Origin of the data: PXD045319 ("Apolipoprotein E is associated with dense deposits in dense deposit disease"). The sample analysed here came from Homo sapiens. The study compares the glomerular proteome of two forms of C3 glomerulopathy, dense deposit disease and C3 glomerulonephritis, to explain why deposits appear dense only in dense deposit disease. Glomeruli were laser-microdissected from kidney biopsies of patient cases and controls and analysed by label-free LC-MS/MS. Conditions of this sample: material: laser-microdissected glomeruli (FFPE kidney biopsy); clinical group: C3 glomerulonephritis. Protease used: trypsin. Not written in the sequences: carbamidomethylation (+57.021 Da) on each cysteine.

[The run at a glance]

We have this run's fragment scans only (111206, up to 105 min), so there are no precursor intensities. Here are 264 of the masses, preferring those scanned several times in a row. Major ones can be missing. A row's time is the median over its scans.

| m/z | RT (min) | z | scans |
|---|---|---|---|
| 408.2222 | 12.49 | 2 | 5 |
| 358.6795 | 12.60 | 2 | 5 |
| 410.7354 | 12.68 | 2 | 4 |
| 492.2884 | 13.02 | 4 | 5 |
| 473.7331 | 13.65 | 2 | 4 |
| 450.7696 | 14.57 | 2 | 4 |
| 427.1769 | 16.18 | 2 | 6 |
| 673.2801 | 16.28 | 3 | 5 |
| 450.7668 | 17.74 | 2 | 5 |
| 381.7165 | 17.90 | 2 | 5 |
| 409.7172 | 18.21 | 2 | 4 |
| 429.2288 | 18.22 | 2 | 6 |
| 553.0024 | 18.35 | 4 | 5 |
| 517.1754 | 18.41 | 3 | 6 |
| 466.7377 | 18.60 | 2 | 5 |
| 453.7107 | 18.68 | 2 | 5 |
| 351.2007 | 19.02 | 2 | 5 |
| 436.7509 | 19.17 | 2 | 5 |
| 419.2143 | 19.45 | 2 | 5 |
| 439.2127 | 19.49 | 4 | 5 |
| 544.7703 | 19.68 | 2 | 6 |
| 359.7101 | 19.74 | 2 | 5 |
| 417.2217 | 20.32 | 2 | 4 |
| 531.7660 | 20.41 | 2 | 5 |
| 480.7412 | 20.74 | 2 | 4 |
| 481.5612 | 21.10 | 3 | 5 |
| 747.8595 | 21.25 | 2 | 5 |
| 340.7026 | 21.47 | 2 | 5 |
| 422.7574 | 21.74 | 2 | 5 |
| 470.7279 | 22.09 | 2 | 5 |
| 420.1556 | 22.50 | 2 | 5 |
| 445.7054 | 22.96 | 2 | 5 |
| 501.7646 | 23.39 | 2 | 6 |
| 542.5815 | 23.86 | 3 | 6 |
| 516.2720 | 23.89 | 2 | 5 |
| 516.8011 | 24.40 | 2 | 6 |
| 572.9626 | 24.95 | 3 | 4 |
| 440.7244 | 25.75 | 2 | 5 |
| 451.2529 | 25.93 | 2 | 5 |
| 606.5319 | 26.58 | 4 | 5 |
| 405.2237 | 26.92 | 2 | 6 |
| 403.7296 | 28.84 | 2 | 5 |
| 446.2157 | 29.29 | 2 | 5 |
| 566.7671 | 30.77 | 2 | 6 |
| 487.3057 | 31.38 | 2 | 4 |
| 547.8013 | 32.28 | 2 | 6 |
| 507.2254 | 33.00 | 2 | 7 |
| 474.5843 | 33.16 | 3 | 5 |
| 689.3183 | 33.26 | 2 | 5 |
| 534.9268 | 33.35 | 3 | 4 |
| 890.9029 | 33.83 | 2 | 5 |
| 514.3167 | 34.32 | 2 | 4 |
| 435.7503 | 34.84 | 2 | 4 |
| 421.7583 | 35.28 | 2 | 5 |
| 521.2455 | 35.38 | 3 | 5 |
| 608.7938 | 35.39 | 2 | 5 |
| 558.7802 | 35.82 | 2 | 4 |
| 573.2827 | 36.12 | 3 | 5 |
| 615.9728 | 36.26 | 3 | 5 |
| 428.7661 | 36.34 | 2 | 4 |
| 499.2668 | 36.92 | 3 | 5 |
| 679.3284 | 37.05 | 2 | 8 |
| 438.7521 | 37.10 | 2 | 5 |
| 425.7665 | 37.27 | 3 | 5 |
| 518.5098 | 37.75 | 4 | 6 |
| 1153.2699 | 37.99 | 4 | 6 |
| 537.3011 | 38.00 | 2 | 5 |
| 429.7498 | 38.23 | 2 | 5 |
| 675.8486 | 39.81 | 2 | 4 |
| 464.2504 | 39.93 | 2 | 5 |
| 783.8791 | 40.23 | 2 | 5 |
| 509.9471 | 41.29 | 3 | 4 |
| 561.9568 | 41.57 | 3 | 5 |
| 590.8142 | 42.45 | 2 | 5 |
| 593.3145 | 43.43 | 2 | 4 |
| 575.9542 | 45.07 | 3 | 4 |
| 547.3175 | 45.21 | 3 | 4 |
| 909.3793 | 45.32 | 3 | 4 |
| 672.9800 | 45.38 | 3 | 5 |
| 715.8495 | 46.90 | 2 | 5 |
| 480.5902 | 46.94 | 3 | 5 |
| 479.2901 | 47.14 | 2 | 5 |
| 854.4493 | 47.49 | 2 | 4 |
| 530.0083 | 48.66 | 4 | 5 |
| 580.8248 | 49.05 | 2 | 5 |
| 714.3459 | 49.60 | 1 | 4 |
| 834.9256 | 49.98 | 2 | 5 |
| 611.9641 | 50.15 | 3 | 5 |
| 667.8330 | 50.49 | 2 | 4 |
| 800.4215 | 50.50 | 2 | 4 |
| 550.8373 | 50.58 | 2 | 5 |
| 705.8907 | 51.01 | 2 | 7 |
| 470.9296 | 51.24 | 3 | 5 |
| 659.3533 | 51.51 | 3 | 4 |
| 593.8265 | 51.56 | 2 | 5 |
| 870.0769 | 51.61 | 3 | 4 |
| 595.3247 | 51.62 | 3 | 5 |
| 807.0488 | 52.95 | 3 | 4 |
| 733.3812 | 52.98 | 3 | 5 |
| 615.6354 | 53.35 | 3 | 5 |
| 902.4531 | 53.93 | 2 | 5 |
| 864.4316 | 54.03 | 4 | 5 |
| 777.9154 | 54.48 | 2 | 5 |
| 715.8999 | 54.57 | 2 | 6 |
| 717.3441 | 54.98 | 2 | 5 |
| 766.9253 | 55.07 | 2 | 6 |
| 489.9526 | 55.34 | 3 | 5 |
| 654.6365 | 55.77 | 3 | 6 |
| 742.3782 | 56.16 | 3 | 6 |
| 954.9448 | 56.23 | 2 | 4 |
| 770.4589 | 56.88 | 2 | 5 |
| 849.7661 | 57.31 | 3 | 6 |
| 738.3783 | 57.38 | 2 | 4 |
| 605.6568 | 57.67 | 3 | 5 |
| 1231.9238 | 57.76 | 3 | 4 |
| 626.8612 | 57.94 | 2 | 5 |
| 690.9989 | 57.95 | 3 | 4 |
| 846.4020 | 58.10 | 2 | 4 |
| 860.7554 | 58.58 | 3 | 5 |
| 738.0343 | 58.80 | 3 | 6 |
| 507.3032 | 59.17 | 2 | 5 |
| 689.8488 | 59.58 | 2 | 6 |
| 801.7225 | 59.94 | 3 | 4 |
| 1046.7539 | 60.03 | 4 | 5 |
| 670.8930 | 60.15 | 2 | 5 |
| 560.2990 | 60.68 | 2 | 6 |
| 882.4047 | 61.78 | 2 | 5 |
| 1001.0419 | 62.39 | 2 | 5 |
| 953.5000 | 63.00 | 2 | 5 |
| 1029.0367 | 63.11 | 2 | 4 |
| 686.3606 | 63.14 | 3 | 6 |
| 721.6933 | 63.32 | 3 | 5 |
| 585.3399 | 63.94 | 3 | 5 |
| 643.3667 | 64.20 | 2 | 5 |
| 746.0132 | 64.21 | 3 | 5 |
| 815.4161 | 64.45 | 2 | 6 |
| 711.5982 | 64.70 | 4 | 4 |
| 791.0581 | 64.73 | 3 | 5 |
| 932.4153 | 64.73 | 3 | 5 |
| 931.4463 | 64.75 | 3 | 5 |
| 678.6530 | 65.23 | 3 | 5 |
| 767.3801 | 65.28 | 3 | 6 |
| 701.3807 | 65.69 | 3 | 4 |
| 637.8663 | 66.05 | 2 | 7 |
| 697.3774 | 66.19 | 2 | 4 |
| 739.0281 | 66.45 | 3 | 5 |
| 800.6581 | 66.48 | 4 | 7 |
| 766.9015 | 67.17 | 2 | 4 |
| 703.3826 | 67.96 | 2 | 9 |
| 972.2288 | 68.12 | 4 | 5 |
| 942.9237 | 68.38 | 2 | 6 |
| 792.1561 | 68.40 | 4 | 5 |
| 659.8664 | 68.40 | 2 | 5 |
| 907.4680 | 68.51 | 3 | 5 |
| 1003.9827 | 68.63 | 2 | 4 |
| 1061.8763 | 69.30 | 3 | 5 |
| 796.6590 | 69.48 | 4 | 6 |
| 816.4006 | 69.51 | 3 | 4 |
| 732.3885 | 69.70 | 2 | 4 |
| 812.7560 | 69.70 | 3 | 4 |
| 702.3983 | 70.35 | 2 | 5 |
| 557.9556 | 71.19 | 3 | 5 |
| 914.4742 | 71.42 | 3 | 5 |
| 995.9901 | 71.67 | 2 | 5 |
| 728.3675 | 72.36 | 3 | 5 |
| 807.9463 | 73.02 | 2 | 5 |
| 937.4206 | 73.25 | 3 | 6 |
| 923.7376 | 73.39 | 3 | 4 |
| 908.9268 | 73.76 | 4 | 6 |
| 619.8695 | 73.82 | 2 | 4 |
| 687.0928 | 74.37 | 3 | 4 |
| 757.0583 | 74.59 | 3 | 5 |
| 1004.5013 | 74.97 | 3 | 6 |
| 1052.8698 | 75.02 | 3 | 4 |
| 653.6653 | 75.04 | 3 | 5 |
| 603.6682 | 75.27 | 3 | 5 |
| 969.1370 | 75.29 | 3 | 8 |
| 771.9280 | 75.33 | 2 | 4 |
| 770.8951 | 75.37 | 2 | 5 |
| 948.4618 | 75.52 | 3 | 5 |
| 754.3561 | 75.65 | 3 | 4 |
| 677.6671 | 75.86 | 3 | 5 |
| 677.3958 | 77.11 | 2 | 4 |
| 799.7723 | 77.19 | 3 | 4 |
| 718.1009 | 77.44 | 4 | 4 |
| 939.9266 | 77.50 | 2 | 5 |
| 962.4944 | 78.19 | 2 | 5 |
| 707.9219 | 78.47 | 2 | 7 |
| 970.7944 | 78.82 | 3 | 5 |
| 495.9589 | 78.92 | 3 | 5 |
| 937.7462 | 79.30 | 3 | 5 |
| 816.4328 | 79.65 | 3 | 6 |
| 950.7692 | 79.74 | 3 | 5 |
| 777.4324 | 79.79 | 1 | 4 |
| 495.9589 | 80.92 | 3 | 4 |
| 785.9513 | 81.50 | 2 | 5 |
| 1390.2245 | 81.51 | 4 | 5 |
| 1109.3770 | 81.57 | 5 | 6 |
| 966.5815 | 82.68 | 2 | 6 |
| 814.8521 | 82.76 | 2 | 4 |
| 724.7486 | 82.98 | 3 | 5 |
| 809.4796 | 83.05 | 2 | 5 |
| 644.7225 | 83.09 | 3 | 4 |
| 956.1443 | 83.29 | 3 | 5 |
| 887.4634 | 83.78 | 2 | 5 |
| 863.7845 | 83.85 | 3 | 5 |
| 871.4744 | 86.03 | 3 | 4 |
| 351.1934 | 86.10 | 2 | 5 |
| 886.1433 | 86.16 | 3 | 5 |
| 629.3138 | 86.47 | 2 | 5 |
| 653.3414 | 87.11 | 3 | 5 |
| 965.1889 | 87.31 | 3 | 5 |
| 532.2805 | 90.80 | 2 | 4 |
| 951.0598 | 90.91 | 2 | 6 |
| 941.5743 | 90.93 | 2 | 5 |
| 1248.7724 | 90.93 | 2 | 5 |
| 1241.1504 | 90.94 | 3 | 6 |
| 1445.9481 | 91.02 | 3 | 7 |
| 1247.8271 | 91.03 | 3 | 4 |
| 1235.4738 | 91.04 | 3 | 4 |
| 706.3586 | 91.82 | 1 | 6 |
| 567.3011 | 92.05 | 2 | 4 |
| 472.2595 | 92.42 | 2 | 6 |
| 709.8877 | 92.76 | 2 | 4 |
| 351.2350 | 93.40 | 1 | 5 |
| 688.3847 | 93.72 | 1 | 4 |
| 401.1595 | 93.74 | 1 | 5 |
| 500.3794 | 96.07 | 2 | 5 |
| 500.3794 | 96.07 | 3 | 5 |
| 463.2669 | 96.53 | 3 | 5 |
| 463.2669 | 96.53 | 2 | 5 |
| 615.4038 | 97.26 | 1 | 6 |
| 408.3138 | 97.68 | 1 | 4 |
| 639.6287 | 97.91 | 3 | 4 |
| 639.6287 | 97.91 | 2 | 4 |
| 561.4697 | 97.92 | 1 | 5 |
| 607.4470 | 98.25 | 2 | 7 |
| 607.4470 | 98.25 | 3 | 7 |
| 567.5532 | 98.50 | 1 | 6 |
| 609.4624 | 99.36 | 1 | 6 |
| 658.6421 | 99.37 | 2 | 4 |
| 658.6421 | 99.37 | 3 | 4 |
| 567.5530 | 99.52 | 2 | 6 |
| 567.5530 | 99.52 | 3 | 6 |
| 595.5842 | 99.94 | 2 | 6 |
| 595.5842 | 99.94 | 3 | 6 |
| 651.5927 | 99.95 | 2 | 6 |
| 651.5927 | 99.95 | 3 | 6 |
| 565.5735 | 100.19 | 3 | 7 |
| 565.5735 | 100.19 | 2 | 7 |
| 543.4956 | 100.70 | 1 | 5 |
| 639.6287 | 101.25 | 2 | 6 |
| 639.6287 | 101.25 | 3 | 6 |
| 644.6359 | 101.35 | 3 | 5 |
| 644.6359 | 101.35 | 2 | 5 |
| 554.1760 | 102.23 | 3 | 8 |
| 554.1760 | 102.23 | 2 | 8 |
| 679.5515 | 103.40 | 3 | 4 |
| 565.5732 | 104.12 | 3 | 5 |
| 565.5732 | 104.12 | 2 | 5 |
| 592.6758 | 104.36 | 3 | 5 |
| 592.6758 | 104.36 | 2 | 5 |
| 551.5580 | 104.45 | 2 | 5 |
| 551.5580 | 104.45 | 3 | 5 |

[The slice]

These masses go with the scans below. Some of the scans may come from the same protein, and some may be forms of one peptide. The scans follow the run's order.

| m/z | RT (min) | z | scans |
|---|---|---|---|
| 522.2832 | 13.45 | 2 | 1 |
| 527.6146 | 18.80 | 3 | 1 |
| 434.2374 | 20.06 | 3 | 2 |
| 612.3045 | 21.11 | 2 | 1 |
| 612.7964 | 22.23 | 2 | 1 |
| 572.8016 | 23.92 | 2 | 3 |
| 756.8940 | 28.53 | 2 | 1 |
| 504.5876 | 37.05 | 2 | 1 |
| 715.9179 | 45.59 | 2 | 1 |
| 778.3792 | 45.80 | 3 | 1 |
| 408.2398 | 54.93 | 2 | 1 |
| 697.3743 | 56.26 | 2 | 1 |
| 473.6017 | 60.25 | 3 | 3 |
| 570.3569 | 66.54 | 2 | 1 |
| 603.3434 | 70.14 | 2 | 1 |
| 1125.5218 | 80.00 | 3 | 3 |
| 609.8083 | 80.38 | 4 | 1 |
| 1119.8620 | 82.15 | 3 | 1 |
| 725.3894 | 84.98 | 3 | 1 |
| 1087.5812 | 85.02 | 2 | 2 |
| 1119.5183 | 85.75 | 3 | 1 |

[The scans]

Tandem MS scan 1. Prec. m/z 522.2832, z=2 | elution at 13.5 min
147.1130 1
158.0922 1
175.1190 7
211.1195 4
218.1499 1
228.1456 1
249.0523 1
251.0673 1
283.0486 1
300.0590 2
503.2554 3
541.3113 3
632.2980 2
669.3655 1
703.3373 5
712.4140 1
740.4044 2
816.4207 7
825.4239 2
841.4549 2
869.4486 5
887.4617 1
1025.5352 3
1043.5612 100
Proposed sequence: ARLAEQAER (99%)
Peak identities: 158.09 (y1-NH3); 175.12 (y1); 211.12 (b2-NH3); 228.15 (b2); 503.26 (y4); 541.31 (b5); 632.30 (y5); 669.37 (b6); 703.34 (y6); 712.41 (a7); 740.40 (b7); 816.42 (y7); 841.45 (a8); 869.45 (b8); 1043.56 (parent)

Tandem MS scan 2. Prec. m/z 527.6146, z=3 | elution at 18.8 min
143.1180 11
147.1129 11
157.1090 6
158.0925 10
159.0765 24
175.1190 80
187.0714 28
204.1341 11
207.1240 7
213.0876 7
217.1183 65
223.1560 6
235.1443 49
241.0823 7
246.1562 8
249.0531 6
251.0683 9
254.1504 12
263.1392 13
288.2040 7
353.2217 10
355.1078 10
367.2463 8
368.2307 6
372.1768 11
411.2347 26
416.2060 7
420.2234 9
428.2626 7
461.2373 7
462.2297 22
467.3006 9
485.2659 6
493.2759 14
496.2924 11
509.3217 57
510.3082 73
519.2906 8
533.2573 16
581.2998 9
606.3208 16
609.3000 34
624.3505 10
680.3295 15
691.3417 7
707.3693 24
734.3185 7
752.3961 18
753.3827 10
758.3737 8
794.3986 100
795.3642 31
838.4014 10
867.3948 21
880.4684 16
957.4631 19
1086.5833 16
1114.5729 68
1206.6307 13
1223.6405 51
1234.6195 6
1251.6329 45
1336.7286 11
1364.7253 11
Proposed sequence: unassigned

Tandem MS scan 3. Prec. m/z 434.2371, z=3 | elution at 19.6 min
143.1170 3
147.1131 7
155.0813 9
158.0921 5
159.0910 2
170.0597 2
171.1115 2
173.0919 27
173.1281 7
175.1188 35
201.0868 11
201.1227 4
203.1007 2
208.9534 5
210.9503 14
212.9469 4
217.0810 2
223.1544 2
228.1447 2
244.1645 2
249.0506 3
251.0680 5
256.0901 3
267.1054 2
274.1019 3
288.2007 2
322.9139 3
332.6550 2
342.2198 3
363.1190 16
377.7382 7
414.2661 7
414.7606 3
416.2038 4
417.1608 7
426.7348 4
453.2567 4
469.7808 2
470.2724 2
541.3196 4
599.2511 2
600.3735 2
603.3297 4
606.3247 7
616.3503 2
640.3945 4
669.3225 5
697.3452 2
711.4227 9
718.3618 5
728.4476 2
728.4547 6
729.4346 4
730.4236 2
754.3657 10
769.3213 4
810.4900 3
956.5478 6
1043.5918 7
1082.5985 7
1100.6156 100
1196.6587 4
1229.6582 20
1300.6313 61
Proposed sequence: AEGSEVAVVQRR (99%)
Peak identities: 143.12 (internal-VA-CO); 158.09 (y1-NH3); 171.11 (internal-VA); 173.09 (a2); 175.12 (y1); 201.09 (b2); 217.08 (internal-SE); 256.09 (internal-EGS-H2O); 274.10 (internal-EGS); 414.27 (y7 2+); 469.78 (y8-H2O 2+); 470.27 (y8-NH3 2+); 541.32 (y4-NH3); 606.32 (y11-H2O 2+); 640.39 (y5-NH3); 711.42 (y6-NH3); 728.45 (y6); 810.49 (y7-NH3); 1043.59 (y9); 1082.60 (y10-H2O); 1100.62 (y10); 1229.66 (y11)

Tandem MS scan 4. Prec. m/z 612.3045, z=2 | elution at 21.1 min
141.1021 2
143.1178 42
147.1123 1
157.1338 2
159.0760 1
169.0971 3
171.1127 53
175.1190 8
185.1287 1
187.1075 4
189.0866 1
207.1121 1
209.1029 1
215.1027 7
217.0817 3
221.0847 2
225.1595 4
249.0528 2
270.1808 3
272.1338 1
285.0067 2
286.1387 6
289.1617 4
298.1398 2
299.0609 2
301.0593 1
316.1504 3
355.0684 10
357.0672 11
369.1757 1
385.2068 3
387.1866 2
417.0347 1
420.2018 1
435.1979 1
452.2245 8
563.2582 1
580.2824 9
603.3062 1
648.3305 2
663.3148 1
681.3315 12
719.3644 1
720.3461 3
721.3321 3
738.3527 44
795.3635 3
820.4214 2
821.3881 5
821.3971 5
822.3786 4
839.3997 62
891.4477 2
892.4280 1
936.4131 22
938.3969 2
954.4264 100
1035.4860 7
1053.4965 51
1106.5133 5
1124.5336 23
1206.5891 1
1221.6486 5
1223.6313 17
Proposed sequence: VAVDTGTQYNR (99%)
Peak identities: 143.12 (a2); 159.08 (internal-TG); 171.11 (b2); 175.12 (y1); 187.11 (internal-VD-CO); 189.09 (internal-DT-CO); 215.10 (internal-VD); 217.08 (internal-DT); 270.18 (b3); 272.13 (y2-NH3); 286.14 (internal-AVD); 289.16 (y2); 298.14 (internal-VDT-H2O); 316.15 (internal-VDT); 385.21 (b4); 387.19 (internal-AVDT); 420.20 (y7 2+); 435.20 (y3-NH3); 452.22 (y3); 563.26 (y4-NH3); 580.28 (y4); 663.31 (y5-H2O); 681.33 (y5); 720.35 (y6-H2O); 721.33 (y6-NH3); 738.35 (y6); 821.39 (y7-H2O); 822.38 (y7-NH3); 839.40 (y7); 936.41 (y8-H2O); 954.43 (y8); 1035.49 (y9-H2O); 1053.50 (y9); 1106.51 (y10-H2O); 1124.53 (y10)

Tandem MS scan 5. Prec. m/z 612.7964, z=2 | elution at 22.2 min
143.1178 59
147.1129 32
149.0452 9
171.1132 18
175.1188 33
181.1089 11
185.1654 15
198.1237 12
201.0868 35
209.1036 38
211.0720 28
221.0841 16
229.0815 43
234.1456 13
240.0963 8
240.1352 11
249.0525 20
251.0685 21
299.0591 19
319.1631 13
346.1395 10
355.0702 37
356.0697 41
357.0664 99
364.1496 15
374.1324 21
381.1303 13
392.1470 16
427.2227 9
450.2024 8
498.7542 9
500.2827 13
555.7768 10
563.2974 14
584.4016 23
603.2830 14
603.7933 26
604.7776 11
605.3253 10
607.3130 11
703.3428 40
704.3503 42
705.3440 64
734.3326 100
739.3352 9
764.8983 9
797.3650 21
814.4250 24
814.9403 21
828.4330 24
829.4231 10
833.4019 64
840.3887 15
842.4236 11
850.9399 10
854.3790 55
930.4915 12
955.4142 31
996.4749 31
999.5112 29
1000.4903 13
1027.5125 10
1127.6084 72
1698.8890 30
Compared with scan 4, the neutral mass is about 0.98 Da heavier. The peaks in common include scan 4's b2 and y1. Shifted by that mass: that scan's y6 to 739.34, y7 to 840.39, y8 to 955.41.
Proposed sequence: VAVDTGTQYN[Deamidated]R (60%); else VAVDTGTQ[Deamidated]YNR (20%)
The peaks do not settle the modification site.
Peak identities, assuming the first: 143.12 (a2); 171.11 (b2); 175.12 (y1); 603.79 (parent-H2O 2+); 739.34 (y6); 840.39 (y7); 955.41 (y8)

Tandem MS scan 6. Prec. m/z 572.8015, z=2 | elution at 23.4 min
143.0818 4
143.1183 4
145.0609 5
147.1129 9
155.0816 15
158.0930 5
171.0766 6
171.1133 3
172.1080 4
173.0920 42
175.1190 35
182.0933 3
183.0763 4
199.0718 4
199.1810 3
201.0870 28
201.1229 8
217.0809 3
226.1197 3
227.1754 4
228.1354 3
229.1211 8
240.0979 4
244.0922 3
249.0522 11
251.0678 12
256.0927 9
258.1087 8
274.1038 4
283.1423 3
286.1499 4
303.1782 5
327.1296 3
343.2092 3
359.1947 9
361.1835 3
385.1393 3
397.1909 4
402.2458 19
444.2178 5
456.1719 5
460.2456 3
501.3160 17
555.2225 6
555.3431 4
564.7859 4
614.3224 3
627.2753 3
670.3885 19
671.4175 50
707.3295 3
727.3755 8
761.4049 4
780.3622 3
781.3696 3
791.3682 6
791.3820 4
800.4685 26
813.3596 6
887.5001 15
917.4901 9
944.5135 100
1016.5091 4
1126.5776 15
Relative to scan 3, the neutral mass is about 156.10 Da lighter. Shared peaks include scan 3's b2 and y1. Moved by the same mass: that scan's y9 to 887.50 (y8 here), y10 to 944.51 (y9 here).
Proposed sequence: AEGSEVAVVQR (99%)
Peak identities: 143.12 (internal-VA-CO); 145.06 (internal-GS); 158.09 (y1-NH3); 171.11 (internal-VA); 173.09 (a2); 175.12 (y1); 183.08 (b2-H2O); 199.07 (internal-SE-H2O); 201.09 (b2); 217.08 (internal-SE); 228.14 (internal-VQ); 240.10 (b3-H2O); 256.09 (internal-EGS-H2O); 258.11 (b3); 274.10 (internal-EGS); 286.15 (y2-NH3); 303.18 (y2); 327.13 (b4-H2O); 402.25 (y3); 456.17 (b5-H2O); 501.32 (y4); 671.42 (y6); 800.47 (y7); 887.50 (y8); 944.51 (y9)

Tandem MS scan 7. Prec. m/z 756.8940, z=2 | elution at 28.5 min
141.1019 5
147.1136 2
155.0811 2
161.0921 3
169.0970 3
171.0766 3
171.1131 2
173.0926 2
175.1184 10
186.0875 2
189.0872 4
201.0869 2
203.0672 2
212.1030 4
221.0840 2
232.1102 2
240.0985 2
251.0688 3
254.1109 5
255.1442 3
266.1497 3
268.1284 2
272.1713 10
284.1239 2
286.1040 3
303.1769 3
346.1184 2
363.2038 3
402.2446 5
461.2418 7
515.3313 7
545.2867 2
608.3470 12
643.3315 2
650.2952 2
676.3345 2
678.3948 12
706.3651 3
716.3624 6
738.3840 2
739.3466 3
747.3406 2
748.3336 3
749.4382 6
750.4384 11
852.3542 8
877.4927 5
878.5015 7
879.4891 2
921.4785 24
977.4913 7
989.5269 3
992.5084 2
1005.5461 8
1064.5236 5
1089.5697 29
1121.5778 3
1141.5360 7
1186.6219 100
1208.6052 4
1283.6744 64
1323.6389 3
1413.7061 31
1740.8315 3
Proposed sequence: ASAPPPAPSEPPAAPR (99%)
Peak identities: 141.10 (internal-AP-CO); 169.10 (internal-AP); 175.12 (y1); 212.10 (b3-H2O); 255.14 (y2-NH3); 266.15 (internal-APP); 272.17 (y2); 363.20 (internal-APPP); 461.24 (y9 2+); 545.29 (y11 2+); 608.35 (y6); 921.48 (y9); 992.51 (y10); 1089.57 (y11); 1186.62 (y12); 1283.67 (y13)
Likely also present: TSDSDQQAYLVQR (2+, m/z 755.86): 189.09 (b2); 303.18 (y2); 402.24 (y3); 515.33 (y4); 678.39 (y5); 877.49 (y7); 1005.55 (y8)

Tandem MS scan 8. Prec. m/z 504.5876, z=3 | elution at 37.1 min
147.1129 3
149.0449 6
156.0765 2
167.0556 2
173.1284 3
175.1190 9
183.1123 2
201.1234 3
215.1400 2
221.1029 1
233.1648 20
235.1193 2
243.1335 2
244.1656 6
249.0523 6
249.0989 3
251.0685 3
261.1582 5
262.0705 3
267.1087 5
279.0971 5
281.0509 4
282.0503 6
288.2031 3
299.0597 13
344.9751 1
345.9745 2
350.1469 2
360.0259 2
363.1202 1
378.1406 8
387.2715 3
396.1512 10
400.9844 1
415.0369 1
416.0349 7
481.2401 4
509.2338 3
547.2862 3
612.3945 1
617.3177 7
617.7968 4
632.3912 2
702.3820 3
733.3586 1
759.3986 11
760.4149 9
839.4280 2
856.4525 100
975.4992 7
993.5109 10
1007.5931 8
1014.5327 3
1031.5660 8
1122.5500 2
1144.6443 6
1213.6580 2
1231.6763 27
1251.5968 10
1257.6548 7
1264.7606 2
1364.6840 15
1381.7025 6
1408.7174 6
Proposed sequence: FLEEHPGGEEVLR (99%)
Peak identities: 175.12 (y1); 215.14 (internal-LE-CO); 233.16 (a2); 235.12 (internal-HP); 243.13 (internal-LE); 249.10 (internal-EH-H2O); 261.16 (b2); 267.11 (internal-EH); 288.20 (y2); 378.14 (internal-EEH-H2O); 387.27 (y3); 396.15 (internal-EEH); 509.23 (internal-LEEH); 702.38 (y6); 759.40 (y7); 839.43 (y8-NH3); 856.45 (y8); 975.50 (y9-H2O); 993.51 (y9); 1122.55 (y10); 1251.60 (y11); 1364.68 (y12)

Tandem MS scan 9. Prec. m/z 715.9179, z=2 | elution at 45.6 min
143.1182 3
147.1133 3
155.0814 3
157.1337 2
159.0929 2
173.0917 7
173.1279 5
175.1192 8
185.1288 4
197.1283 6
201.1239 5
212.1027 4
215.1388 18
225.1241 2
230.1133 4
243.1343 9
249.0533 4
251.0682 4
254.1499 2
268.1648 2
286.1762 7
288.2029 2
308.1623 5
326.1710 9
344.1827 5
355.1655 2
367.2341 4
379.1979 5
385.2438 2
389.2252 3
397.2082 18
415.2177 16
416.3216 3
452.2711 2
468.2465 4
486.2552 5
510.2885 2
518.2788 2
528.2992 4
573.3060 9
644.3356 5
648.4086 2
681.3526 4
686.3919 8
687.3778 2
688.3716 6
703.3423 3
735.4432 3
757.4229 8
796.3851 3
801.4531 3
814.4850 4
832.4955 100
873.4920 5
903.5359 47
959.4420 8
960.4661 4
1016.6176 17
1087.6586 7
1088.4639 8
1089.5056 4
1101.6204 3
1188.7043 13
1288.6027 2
Proposed sequence: EITALAPSIM[Oxidation]KIK (99%)
Peak identities: 147.11 (y1); 155.08 (internal-TA-H2O); 157.13 (internal-AL-CO); 173.09 (internal-TA); 173.13 (internal-SI-CO); 185.13 (internal-AL); 201.12 (internal-SI); 215.14 (a2); 225.12 (b2-H2O); 243.13 (b2); 268.16 (internal-ITA-H2O); 286.18 (internal-ITA); 326.17 (b3-H2O); 344.18 (b3); 389.23 (internal-IM[Oxidation]K); 397.21 (b4-H2O); 415.22 (b4); 452.27 (y8 2+); 510.29 (b5-H2O); 528.30 (b5); 573.31 (internal-PSIM[Oxidation]K); 648.41 (y5); 686.39 (internal-PSIM[Oxidation]KI); 735.44 (y6); 814.49 (y7-H2O); 832.50 (y7); 903.54 (y8); 1016.62 (y9); 1087.66 (y10); 1188.70 (y11)

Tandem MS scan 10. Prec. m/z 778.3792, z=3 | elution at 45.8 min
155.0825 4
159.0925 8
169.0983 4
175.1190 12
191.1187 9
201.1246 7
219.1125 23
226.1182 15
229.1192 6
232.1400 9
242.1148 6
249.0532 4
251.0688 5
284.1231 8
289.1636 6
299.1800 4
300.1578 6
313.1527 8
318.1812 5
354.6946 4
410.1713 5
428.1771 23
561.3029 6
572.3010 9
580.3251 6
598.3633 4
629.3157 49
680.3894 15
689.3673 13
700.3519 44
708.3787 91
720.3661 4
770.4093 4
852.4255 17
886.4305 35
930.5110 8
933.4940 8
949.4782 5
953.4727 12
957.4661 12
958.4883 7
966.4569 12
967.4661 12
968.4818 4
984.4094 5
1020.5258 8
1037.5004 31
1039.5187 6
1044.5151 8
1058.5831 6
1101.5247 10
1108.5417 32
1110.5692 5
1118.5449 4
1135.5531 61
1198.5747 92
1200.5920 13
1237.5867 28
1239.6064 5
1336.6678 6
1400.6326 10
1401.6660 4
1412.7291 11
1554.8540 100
Proposed sequence: APRPSAQPQSDPGSAWAGPWGGR (99%)
Peak identities: 155.08 (internal-PG); 159.09 (Imm-W); 169.10 (b2); 175.12 (y1); 226.12 (internal-QP); 232.14 (y2); 242.11 (internal-PGS); 289.16 (y3); 313.15 (internal-PQS); 354.69 (b7 2+); 428.18 (internal-PQSD); 572.30 (y5); 580.33 (b6); 629.32 (y6); 680.39 (a7); 700.35 (y7); 708.38 (b7); 886.43 (y8); 933.49 (b9); 957.47 (y9); 1020.53 (b10); 1044.52 (y10); 1101.52 (y11); 1135.55 (b11); 1198.57 (y12); 1400.63 (y14)

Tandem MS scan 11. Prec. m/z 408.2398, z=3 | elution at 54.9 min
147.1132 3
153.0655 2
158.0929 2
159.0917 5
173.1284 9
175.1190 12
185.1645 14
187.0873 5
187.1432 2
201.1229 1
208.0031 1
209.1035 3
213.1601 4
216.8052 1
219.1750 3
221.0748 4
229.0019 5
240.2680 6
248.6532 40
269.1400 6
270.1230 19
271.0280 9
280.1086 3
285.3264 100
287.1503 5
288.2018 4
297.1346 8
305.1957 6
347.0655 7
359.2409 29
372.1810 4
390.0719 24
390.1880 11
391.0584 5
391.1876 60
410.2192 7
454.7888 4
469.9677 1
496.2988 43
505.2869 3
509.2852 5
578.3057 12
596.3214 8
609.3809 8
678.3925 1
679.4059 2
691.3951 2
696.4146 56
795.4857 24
Proposed sequence: QWLVSIHAIR (99%)
Peak identities: 158.09 (y1-NH3); 159.09 (Imm-W); 173.13 (internal-SI-CO); 175.12 (y1); 185.16 (internal-LV-CO); 201.12 (internal-SI); 209.10 (internal-HA); 213.16 (internal-LV); 248.65 (y4 2+); 287.15 (a2); 288.20 (y2); 297.13 (b2-H2O); 305.20 (y5 2+); 359.24 (y3); 410.22 (b3-H2O); 454.79 (y8 2+); 496.30 (y4); 509.29 (b4-H2O); 596.32 (b5-H2O); 609.38 (y5); 696.41 (y6); 795.49 (y7)

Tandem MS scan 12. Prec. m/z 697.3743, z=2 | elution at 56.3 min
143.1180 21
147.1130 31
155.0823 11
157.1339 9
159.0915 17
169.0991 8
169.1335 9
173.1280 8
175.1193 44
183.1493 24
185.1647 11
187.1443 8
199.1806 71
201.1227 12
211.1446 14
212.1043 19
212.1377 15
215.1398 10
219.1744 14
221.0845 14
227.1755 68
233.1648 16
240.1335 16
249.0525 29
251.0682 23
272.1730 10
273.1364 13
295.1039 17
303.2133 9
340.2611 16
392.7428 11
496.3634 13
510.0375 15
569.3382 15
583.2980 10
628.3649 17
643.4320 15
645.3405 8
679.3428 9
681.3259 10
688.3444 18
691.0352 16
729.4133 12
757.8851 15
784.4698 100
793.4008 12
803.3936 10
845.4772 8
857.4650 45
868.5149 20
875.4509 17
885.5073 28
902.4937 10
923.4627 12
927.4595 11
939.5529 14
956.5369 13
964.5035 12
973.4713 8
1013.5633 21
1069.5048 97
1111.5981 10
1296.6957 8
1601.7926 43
Proposed sequence: PGGAGDASVLPSLPR (90%)
Peak identities: 155.08 (b2); 175.12 (y1); 212.10 (b3); 272.17 (y2); 569.34 (y5); 868.51 (y8); 939.55 (y9); 1111.60 (y11); 1296.70 (y14)

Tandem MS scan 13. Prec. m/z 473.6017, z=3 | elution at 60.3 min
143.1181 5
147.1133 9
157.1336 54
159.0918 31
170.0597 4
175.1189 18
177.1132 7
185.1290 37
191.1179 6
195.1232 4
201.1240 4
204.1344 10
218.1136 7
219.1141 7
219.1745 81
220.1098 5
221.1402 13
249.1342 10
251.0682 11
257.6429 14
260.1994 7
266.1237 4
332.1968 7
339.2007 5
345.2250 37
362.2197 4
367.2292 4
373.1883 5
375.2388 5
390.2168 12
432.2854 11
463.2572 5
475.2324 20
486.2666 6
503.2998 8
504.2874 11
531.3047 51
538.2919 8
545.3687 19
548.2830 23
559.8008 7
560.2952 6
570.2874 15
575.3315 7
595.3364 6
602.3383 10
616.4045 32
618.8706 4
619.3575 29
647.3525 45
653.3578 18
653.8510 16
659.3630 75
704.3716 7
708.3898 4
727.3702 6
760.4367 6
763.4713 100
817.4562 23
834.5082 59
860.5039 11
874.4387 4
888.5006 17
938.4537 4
Proposed sequence: IYRDVLGAWGLR (99%)
Peak identities: 159.09 (Imm-W); 175.12 (y1); 257.64 (y4-NH3 2+); 345.23 (y3); 531.30 (y4); 548.28 (b4); 602.34 (y5); 619.36 (a5); 647.35 (b5); 653.36 (y11 2+); 659.36 (y6); 760.44 (b6); 817.46 (b7); 860.50 (a8); 888.50 (b8)
Likely also present: IAFAITAIK (2+, m/z 474.30): 147.11 (y1); 185.13 (b2); 260.20 (y2); 332.20 (b3); 432.29 (y4); 545.37 (y5); 616.40 (y6); 763.47 (y7); 834.51 (y8)

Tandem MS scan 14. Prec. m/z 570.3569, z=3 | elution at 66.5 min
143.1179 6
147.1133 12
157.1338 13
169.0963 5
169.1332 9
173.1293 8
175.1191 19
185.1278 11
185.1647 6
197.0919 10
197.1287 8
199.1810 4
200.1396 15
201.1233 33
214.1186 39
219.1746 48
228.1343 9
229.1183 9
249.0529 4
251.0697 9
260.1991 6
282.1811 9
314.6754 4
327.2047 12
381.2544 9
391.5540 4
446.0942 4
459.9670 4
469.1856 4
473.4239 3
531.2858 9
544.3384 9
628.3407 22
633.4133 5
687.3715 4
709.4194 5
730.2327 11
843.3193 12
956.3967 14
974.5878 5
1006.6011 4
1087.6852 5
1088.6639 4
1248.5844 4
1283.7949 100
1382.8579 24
Proposed sequence: VNIVPVIAK[Methyl]ADTLTLK (30%)
Peak identities: 147.11 (y1); 197.09 (b2-NH3); 214.12 (b2); 260.20 (y2); 327.20 (b3); 544.34 (y10 2+); 974.59 (y9); 1087.69 (y10); 1283.79 (y12); 1382.86 (y13)

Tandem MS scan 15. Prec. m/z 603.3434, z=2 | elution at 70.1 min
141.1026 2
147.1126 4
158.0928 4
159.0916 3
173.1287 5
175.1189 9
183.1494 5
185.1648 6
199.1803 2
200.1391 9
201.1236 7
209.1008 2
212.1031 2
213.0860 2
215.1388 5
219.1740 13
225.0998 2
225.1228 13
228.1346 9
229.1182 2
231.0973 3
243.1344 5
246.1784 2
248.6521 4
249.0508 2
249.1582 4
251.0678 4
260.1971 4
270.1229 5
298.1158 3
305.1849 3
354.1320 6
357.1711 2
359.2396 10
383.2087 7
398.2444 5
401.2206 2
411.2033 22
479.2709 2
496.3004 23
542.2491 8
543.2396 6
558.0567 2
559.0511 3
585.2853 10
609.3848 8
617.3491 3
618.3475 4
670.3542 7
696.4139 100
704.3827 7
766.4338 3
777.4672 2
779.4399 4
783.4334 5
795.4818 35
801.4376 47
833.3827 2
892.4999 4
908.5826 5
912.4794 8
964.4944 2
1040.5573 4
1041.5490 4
Compared with scan 11, the neutral mass is about 17.03 Da lighter. Recurring here: scan 11's y1, y3, y4, y5, y6 and y7.
Proposed sequence: [Gln->pyro-Glu]-QWLVSIHAIR (99%)
Peak identities: 158.09 (y1-NH3); 159.09 (Imm-W); 173.13 (internal-SI-CO); 175.12 (y1); 201.12 (internal-SI); 270.12 (a2); 298.12 (b2); 359.24 (y3); 383.21 (a3); 398.24 (y7 2+); 411.20 (b3); 479.27 (y4-NH3); 496.30 (y4); 609.38 (y5); 696.41 (y6); 777.47 (y7-H2O); 795.48 (y7)

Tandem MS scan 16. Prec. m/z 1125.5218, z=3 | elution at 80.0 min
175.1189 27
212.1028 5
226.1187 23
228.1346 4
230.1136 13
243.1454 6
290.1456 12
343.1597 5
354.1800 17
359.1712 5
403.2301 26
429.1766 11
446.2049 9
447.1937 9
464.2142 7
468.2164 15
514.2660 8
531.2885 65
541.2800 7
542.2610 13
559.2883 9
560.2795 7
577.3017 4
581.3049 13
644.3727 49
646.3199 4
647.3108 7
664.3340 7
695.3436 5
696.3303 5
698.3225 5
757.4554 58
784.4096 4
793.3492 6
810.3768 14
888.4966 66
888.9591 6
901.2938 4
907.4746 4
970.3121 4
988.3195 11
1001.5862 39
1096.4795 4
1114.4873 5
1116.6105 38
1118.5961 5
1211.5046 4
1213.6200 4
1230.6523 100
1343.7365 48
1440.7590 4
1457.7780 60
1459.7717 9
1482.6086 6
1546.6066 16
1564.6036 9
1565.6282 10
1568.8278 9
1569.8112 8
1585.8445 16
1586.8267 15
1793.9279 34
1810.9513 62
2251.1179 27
Proposed sequence: QTFSISSM[Oxidation]SEN[Deamidated]GYDPQQNLNDLMLLQLDR (90%)
Peak identities: 175.12 (y1); 212.10 (b2-H2O); 226.12 (internal-PQ); 228.13 (internal-NL); 230.11 (b2); 290.15 (y2); 343.16 (internal-LND); 354.18 (internal-PQQ); 359.17 (b3-H2O); 403.23 (y3); 446.20 (b4-H2O); 464.21 (b4); 514.27 (y4-NH3); 531.29 (y4); 559.29 (b5-H2O); 577.30 (b5); 581.30 (internal-PQQNL); 644.37 (y5); 646.32 (b6-H2O); 664.33 (b6); 695.34 (internal-PQQNLN); 757.46 (y6); 784.41 (y13-H2O 2+); 888.50 (y7); 1001.59 (y8); 1116.61 (y9); 1213.62 (y10-NH3); 1230.65 (y10); 1343.74 (y11); 1440.76 (y12-NH3); 1457.78 (y12); 1546.61 (b14-H2O); 1564.60 (b14); 1585.84 (y13); 1793.93 (y15-NH3); 1810.95 (y15)

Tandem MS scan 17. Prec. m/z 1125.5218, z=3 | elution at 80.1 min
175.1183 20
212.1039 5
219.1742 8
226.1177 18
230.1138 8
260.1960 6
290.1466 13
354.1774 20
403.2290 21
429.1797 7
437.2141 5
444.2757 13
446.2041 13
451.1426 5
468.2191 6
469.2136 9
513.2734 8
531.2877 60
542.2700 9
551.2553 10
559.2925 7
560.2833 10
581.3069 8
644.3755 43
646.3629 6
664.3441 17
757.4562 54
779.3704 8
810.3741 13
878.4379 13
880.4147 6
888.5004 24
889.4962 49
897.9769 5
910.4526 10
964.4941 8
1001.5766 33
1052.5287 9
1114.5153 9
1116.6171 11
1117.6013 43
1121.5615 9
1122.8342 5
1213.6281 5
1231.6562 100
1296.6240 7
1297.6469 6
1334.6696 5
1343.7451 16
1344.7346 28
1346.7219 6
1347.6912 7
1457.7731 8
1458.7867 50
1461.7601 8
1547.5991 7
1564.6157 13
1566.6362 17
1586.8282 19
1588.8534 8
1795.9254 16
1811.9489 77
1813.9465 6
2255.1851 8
The same precursor as scan 16 and at about the same time. A modification may sit on another residue here, which would move the fragments between the two sites. Recurring here: scan 16's y2, y3, y4, y5, y6, y7, y8 and y9.
Proposed sequence: QTFSISSM[Oxidation]SENGYDPQQNLN[Deamidated]DLMLLQLDR (90%)
Peak identities: 175.12 (y1); 212.10 (b2-H2O); 226.12 (internal-PQ); 230.11 (b2); 290.15 (y2); 354.18 (internal-PQQ); 403.23 (y3); 446.20 (b4-H2O); 468.22 (internal-PQQN); 513.27 (y4-H2O); 531.29 (y4); 559.29 (b5-H2O); 581.31 (internal-PQQNL); 644.38 (y5); 664.34 (y11-NH3 2+); 757.46 (y6); 888.50 (y7); 1001.58 (y8); 1116.62 (y9); 1213.63 (y10-H2O); 1231.66 (y10); 1344.73 (y11); 1458.79 (y12); 1586.83 (y13); 1811.95 (y15)

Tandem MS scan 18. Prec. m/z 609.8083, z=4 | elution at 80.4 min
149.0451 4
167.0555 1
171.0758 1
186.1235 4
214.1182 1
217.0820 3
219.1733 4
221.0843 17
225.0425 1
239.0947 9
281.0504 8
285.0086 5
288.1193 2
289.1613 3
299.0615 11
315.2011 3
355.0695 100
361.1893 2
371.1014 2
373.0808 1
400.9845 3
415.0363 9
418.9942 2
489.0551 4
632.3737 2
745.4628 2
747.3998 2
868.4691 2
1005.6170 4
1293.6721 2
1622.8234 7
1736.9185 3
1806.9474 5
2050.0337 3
Proposed sequence: TDAVNEALESLESVLRHPADNR (90%)
Peak identities: 217.08 (b2); 288.12 (b3); 289.16 (y2); 747.40 (y13 2+); 1293.67 (y11); 1622.82 (y14); 1806.95 (y16); 2050.03 (y18)

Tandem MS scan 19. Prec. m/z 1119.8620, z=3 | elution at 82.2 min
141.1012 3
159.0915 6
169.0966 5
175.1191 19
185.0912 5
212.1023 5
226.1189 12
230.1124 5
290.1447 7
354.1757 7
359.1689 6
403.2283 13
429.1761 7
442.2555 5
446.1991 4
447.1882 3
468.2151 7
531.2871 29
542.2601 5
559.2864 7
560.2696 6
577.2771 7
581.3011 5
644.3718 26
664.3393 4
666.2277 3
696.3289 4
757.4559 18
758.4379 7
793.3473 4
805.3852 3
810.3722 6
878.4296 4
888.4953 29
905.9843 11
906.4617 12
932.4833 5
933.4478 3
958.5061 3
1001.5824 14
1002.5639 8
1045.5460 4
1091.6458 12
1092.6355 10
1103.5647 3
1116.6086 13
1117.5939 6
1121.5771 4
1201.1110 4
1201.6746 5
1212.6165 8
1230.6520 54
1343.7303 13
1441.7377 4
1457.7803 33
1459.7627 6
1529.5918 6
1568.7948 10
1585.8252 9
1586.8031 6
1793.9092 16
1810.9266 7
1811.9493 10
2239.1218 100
Relative to scan 16, the neutral mass is about 16.98 Da lighter. The peaks in common include scan 16's y7, y8, y9, y10, y11, y12, y13 and y15.
Proposed sequence: QTFSISSMSENGYDPQQNLNDLMLLQLDR (99%)
Peak identities: 175.12 (y1); 212.10 (b2-H2O); 226.12 (internal-PQ); 230.11 (b2); 290.14 (y2); 354.18 (internal-PQQ); 359.17 (b3-H2O); 403.23 (y3); 446.20 (b4-H2O); 447.19 (b4-NH3); 531.29 (y4); 559.29 (b5-H2O); 560.27 (b5-NH3); 581.30 (internal-PQQNL); 644.37 (y5); 664.34 (b6); 757.46 (y6); 888.50 (y7); 905.98 (y15 2+); 1001.58 (y8); 1116.61 (y9); 1230.65 (y10); 1343.73 (y11); 1457.78 (y12); 1568.79 (y13-NH3); 1585.83 (y13); 1793.91 (y15-NH3); 1810.93 (y15)

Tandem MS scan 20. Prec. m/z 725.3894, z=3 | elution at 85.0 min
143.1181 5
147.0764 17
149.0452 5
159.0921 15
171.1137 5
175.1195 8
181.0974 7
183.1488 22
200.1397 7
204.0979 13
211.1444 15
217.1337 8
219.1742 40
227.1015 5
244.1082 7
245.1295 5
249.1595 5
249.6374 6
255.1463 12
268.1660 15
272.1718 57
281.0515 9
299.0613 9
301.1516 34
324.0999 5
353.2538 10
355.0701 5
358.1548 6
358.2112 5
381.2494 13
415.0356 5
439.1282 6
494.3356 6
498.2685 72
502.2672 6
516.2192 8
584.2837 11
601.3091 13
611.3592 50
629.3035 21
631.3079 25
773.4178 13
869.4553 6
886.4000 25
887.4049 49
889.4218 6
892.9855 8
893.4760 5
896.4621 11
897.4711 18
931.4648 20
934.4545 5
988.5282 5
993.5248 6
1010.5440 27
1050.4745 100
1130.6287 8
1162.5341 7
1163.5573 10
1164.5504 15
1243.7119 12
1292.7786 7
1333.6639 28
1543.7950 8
Proposed sequence: LKAPFSELPFLPLYQEPGQ (90%)
Peak identities: 147.08 (y1); 204.10 (y2); 301.15 (y3); 773.42 (b7); 931.46 (y8); 1130.63 (b10); 1243.71 (b11)
Likely also present: SAGWNIPIGLLYCDLPEPR (3+, m/z 724.37): 175.12 (y1); 272.17 (y2); 498.27 (y4); 516.22 (b5); 629.30 (b6); 896.46 (b9)

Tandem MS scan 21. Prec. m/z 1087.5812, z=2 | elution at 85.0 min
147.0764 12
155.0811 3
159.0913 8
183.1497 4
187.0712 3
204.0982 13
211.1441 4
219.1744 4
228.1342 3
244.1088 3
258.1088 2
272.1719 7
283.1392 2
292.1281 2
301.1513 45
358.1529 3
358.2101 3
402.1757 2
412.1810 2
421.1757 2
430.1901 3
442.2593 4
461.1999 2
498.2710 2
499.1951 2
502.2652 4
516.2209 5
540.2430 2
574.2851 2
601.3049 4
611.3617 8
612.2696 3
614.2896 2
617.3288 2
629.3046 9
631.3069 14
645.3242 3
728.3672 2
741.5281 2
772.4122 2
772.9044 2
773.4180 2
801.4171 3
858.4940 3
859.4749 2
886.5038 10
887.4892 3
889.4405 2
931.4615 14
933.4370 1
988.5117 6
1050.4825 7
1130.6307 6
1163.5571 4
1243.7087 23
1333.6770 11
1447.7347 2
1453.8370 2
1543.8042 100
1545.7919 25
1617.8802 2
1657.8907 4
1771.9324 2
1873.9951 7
The same neutral mass as scan 20, at another charge and at about the same time. Recurring here: scan 20's b7, b10, b11, y1, y2, y3 and y8.
Proposed sequence: LKAPFSELPFLPLYQEPGQ (99%)
Peak identities: 147.08 (y1); 187.07 (y2-NH3); 204.10 (y2); 283.14 (y3-H2O); 301.15 (y3); 358.21 (internal-LPF); 412.18 (y4-H2O); 430.19 (y4); 461.20 (internal-PFSE); 502.27 (internal-PLYQ); 540.24 (y5-H2O); 574.29 (internal-PFSEL); 631.31 (internal-PLYQE); 773.42 (b7); 886.50 (b8); 931.46 (y8); 1130.63 (b10); 1243.71 (b11); 1453.84 (b13); 1874.00 (b16)
Likely also present: SAGWNIPIGLLYCDLPEPR (2+, m/z 1086.05): 272.17 (y2); 402.18 (b4); 498.27 (y4); 516.22 (b5); 629.30 (b6)

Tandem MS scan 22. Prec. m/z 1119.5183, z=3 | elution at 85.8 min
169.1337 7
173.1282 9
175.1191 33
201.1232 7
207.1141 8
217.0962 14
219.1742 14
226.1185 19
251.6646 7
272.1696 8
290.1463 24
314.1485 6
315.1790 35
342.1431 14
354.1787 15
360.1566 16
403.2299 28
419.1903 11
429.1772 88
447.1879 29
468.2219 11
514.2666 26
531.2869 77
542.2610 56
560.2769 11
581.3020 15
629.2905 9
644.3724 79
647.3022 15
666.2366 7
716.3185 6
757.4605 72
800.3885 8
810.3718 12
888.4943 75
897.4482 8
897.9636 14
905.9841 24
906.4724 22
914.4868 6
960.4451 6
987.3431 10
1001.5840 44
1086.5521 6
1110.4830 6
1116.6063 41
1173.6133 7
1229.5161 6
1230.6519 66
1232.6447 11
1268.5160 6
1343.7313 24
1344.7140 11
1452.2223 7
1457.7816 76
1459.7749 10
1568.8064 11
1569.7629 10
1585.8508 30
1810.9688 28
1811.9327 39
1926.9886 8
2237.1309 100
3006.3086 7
Against scan 19, this peptide measures about 1.03 Da lighter. Shared peaks include that scan's y7, y8, y9, y10, y11, y12, y13 and y15 2+.
Proposed sequence: [Gln->pyro-Glu]-QTFSISSM[Oxidation]SENGYDPQQNLNDLMLLQLDR (99%)
Peak identities: 173.13 (internal-SI-CO); 175.12 (y1); 201.12 (internal-SI); 226.12 (internal-PQ); 290.15 (y2); 342.14 (b3-H2O); 354.18 (internal-PQQ); 360.16 (b3); 403.23 (y3); 419.19 (a4); 429.18 (b4-H2O); 447.19 (b4); 468.22 (internal-PQQN); 514.27 (y4-NH3); 531.29 (y4); 542.26 (b5-H2O); 560.28 (b5); 581.30 (internal-PQQNL); 629.29 (b6-H2O); 644.37 (y5); 647.30 (b6); 716.32 (b7-H2O); 757.46 (y6); 888.49 (y7); 897.45 (y15-NH3 2+); 905.98 (y15 2+); 1001.58 (y8); 1116.61 (y9); 1230.65 (y10); 1268.52 (b12); 1343.73 (y11); 1457.78 (y12); 1568.81 (y13-NH3); 1585.85 (y13); 1810.97 (y15)

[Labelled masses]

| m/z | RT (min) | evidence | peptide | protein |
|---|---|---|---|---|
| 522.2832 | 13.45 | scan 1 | ARLAEQAER | YWHAH (or a close relative) |
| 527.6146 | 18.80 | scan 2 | unknown | - |
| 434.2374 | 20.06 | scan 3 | AEGSEVAVVQRR | DDN |
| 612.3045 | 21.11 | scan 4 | VAVDTGTQYNR | NRIP2 |
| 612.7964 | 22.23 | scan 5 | VAVDTGTQYN[Deamidated]R (uncertain) | NRIP2, if the peptide is right |
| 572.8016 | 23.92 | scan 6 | AEGSEVAVVQR | DDN |
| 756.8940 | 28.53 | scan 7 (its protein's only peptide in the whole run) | ASAPPPAPSEPPAAPR | GIPC3 (rests on one peptide) |
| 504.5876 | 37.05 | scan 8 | FLEEHPGGEEVLR | CYB5A |
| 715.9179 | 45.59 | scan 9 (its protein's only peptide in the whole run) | EITALAPSIM[Oxidation]KIK | POTEKP (rests on one peptide) |
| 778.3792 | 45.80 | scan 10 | APRPSAQPQSDPGSAWAGPWGGR | DDN |
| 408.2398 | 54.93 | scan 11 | QWLVSIHAIR | PPM1F |
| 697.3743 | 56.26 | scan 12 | PGGAGDASVLPSLPR | RMDN3 |
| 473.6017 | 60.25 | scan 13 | IYRDVLGAWGLR | DDN |
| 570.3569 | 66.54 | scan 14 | VNIVPVIAK[Methyl]ADTLTLK (only a guess) | SEPTIN2, if the peptide is right |
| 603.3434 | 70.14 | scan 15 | [Gln->pyro-Glu]-QWLVSIHAIR | PPM1F |
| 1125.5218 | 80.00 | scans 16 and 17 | QTFSISSM[Oxidation]SEN[Deamidated]GYDPQQNLNDLMLLQLDR | AZU1 |
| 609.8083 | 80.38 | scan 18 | TDAVNEALESLESVLRHPADNR | UTRN |
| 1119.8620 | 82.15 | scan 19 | QTFSISSMSENGYDPQQNLNDLMLLQLDR | AZU1 |
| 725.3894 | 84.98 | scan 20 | LKAPFSELPFLPLYQEPGQ | NRIP2 |
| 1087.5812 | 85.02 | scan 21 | LKAPFSELPFLPLYQEPGQ | NRIP2 |
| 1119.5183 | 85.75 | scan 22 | [Gln->pyro-Glu]-QTFSISSM[Oxidation]SENGYDPQQNLNDLMLLQLDR | AZU1 |

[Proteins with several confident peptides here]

- Scans 3, 6, 10 and 13: 4 peptides of Dendrin (DDN, O94850). These scans cover residues 174-196, 277-288 and 584-595 of its 711 residues.
- Scans 4, 20 and 21: 2 peptides of Nuclear receptor-interacting protein 2 (NRIP2, Q9BQI9). These scans cover residues 173-183 and 263-281 of its 281 residues. Scan 5 may belong here too.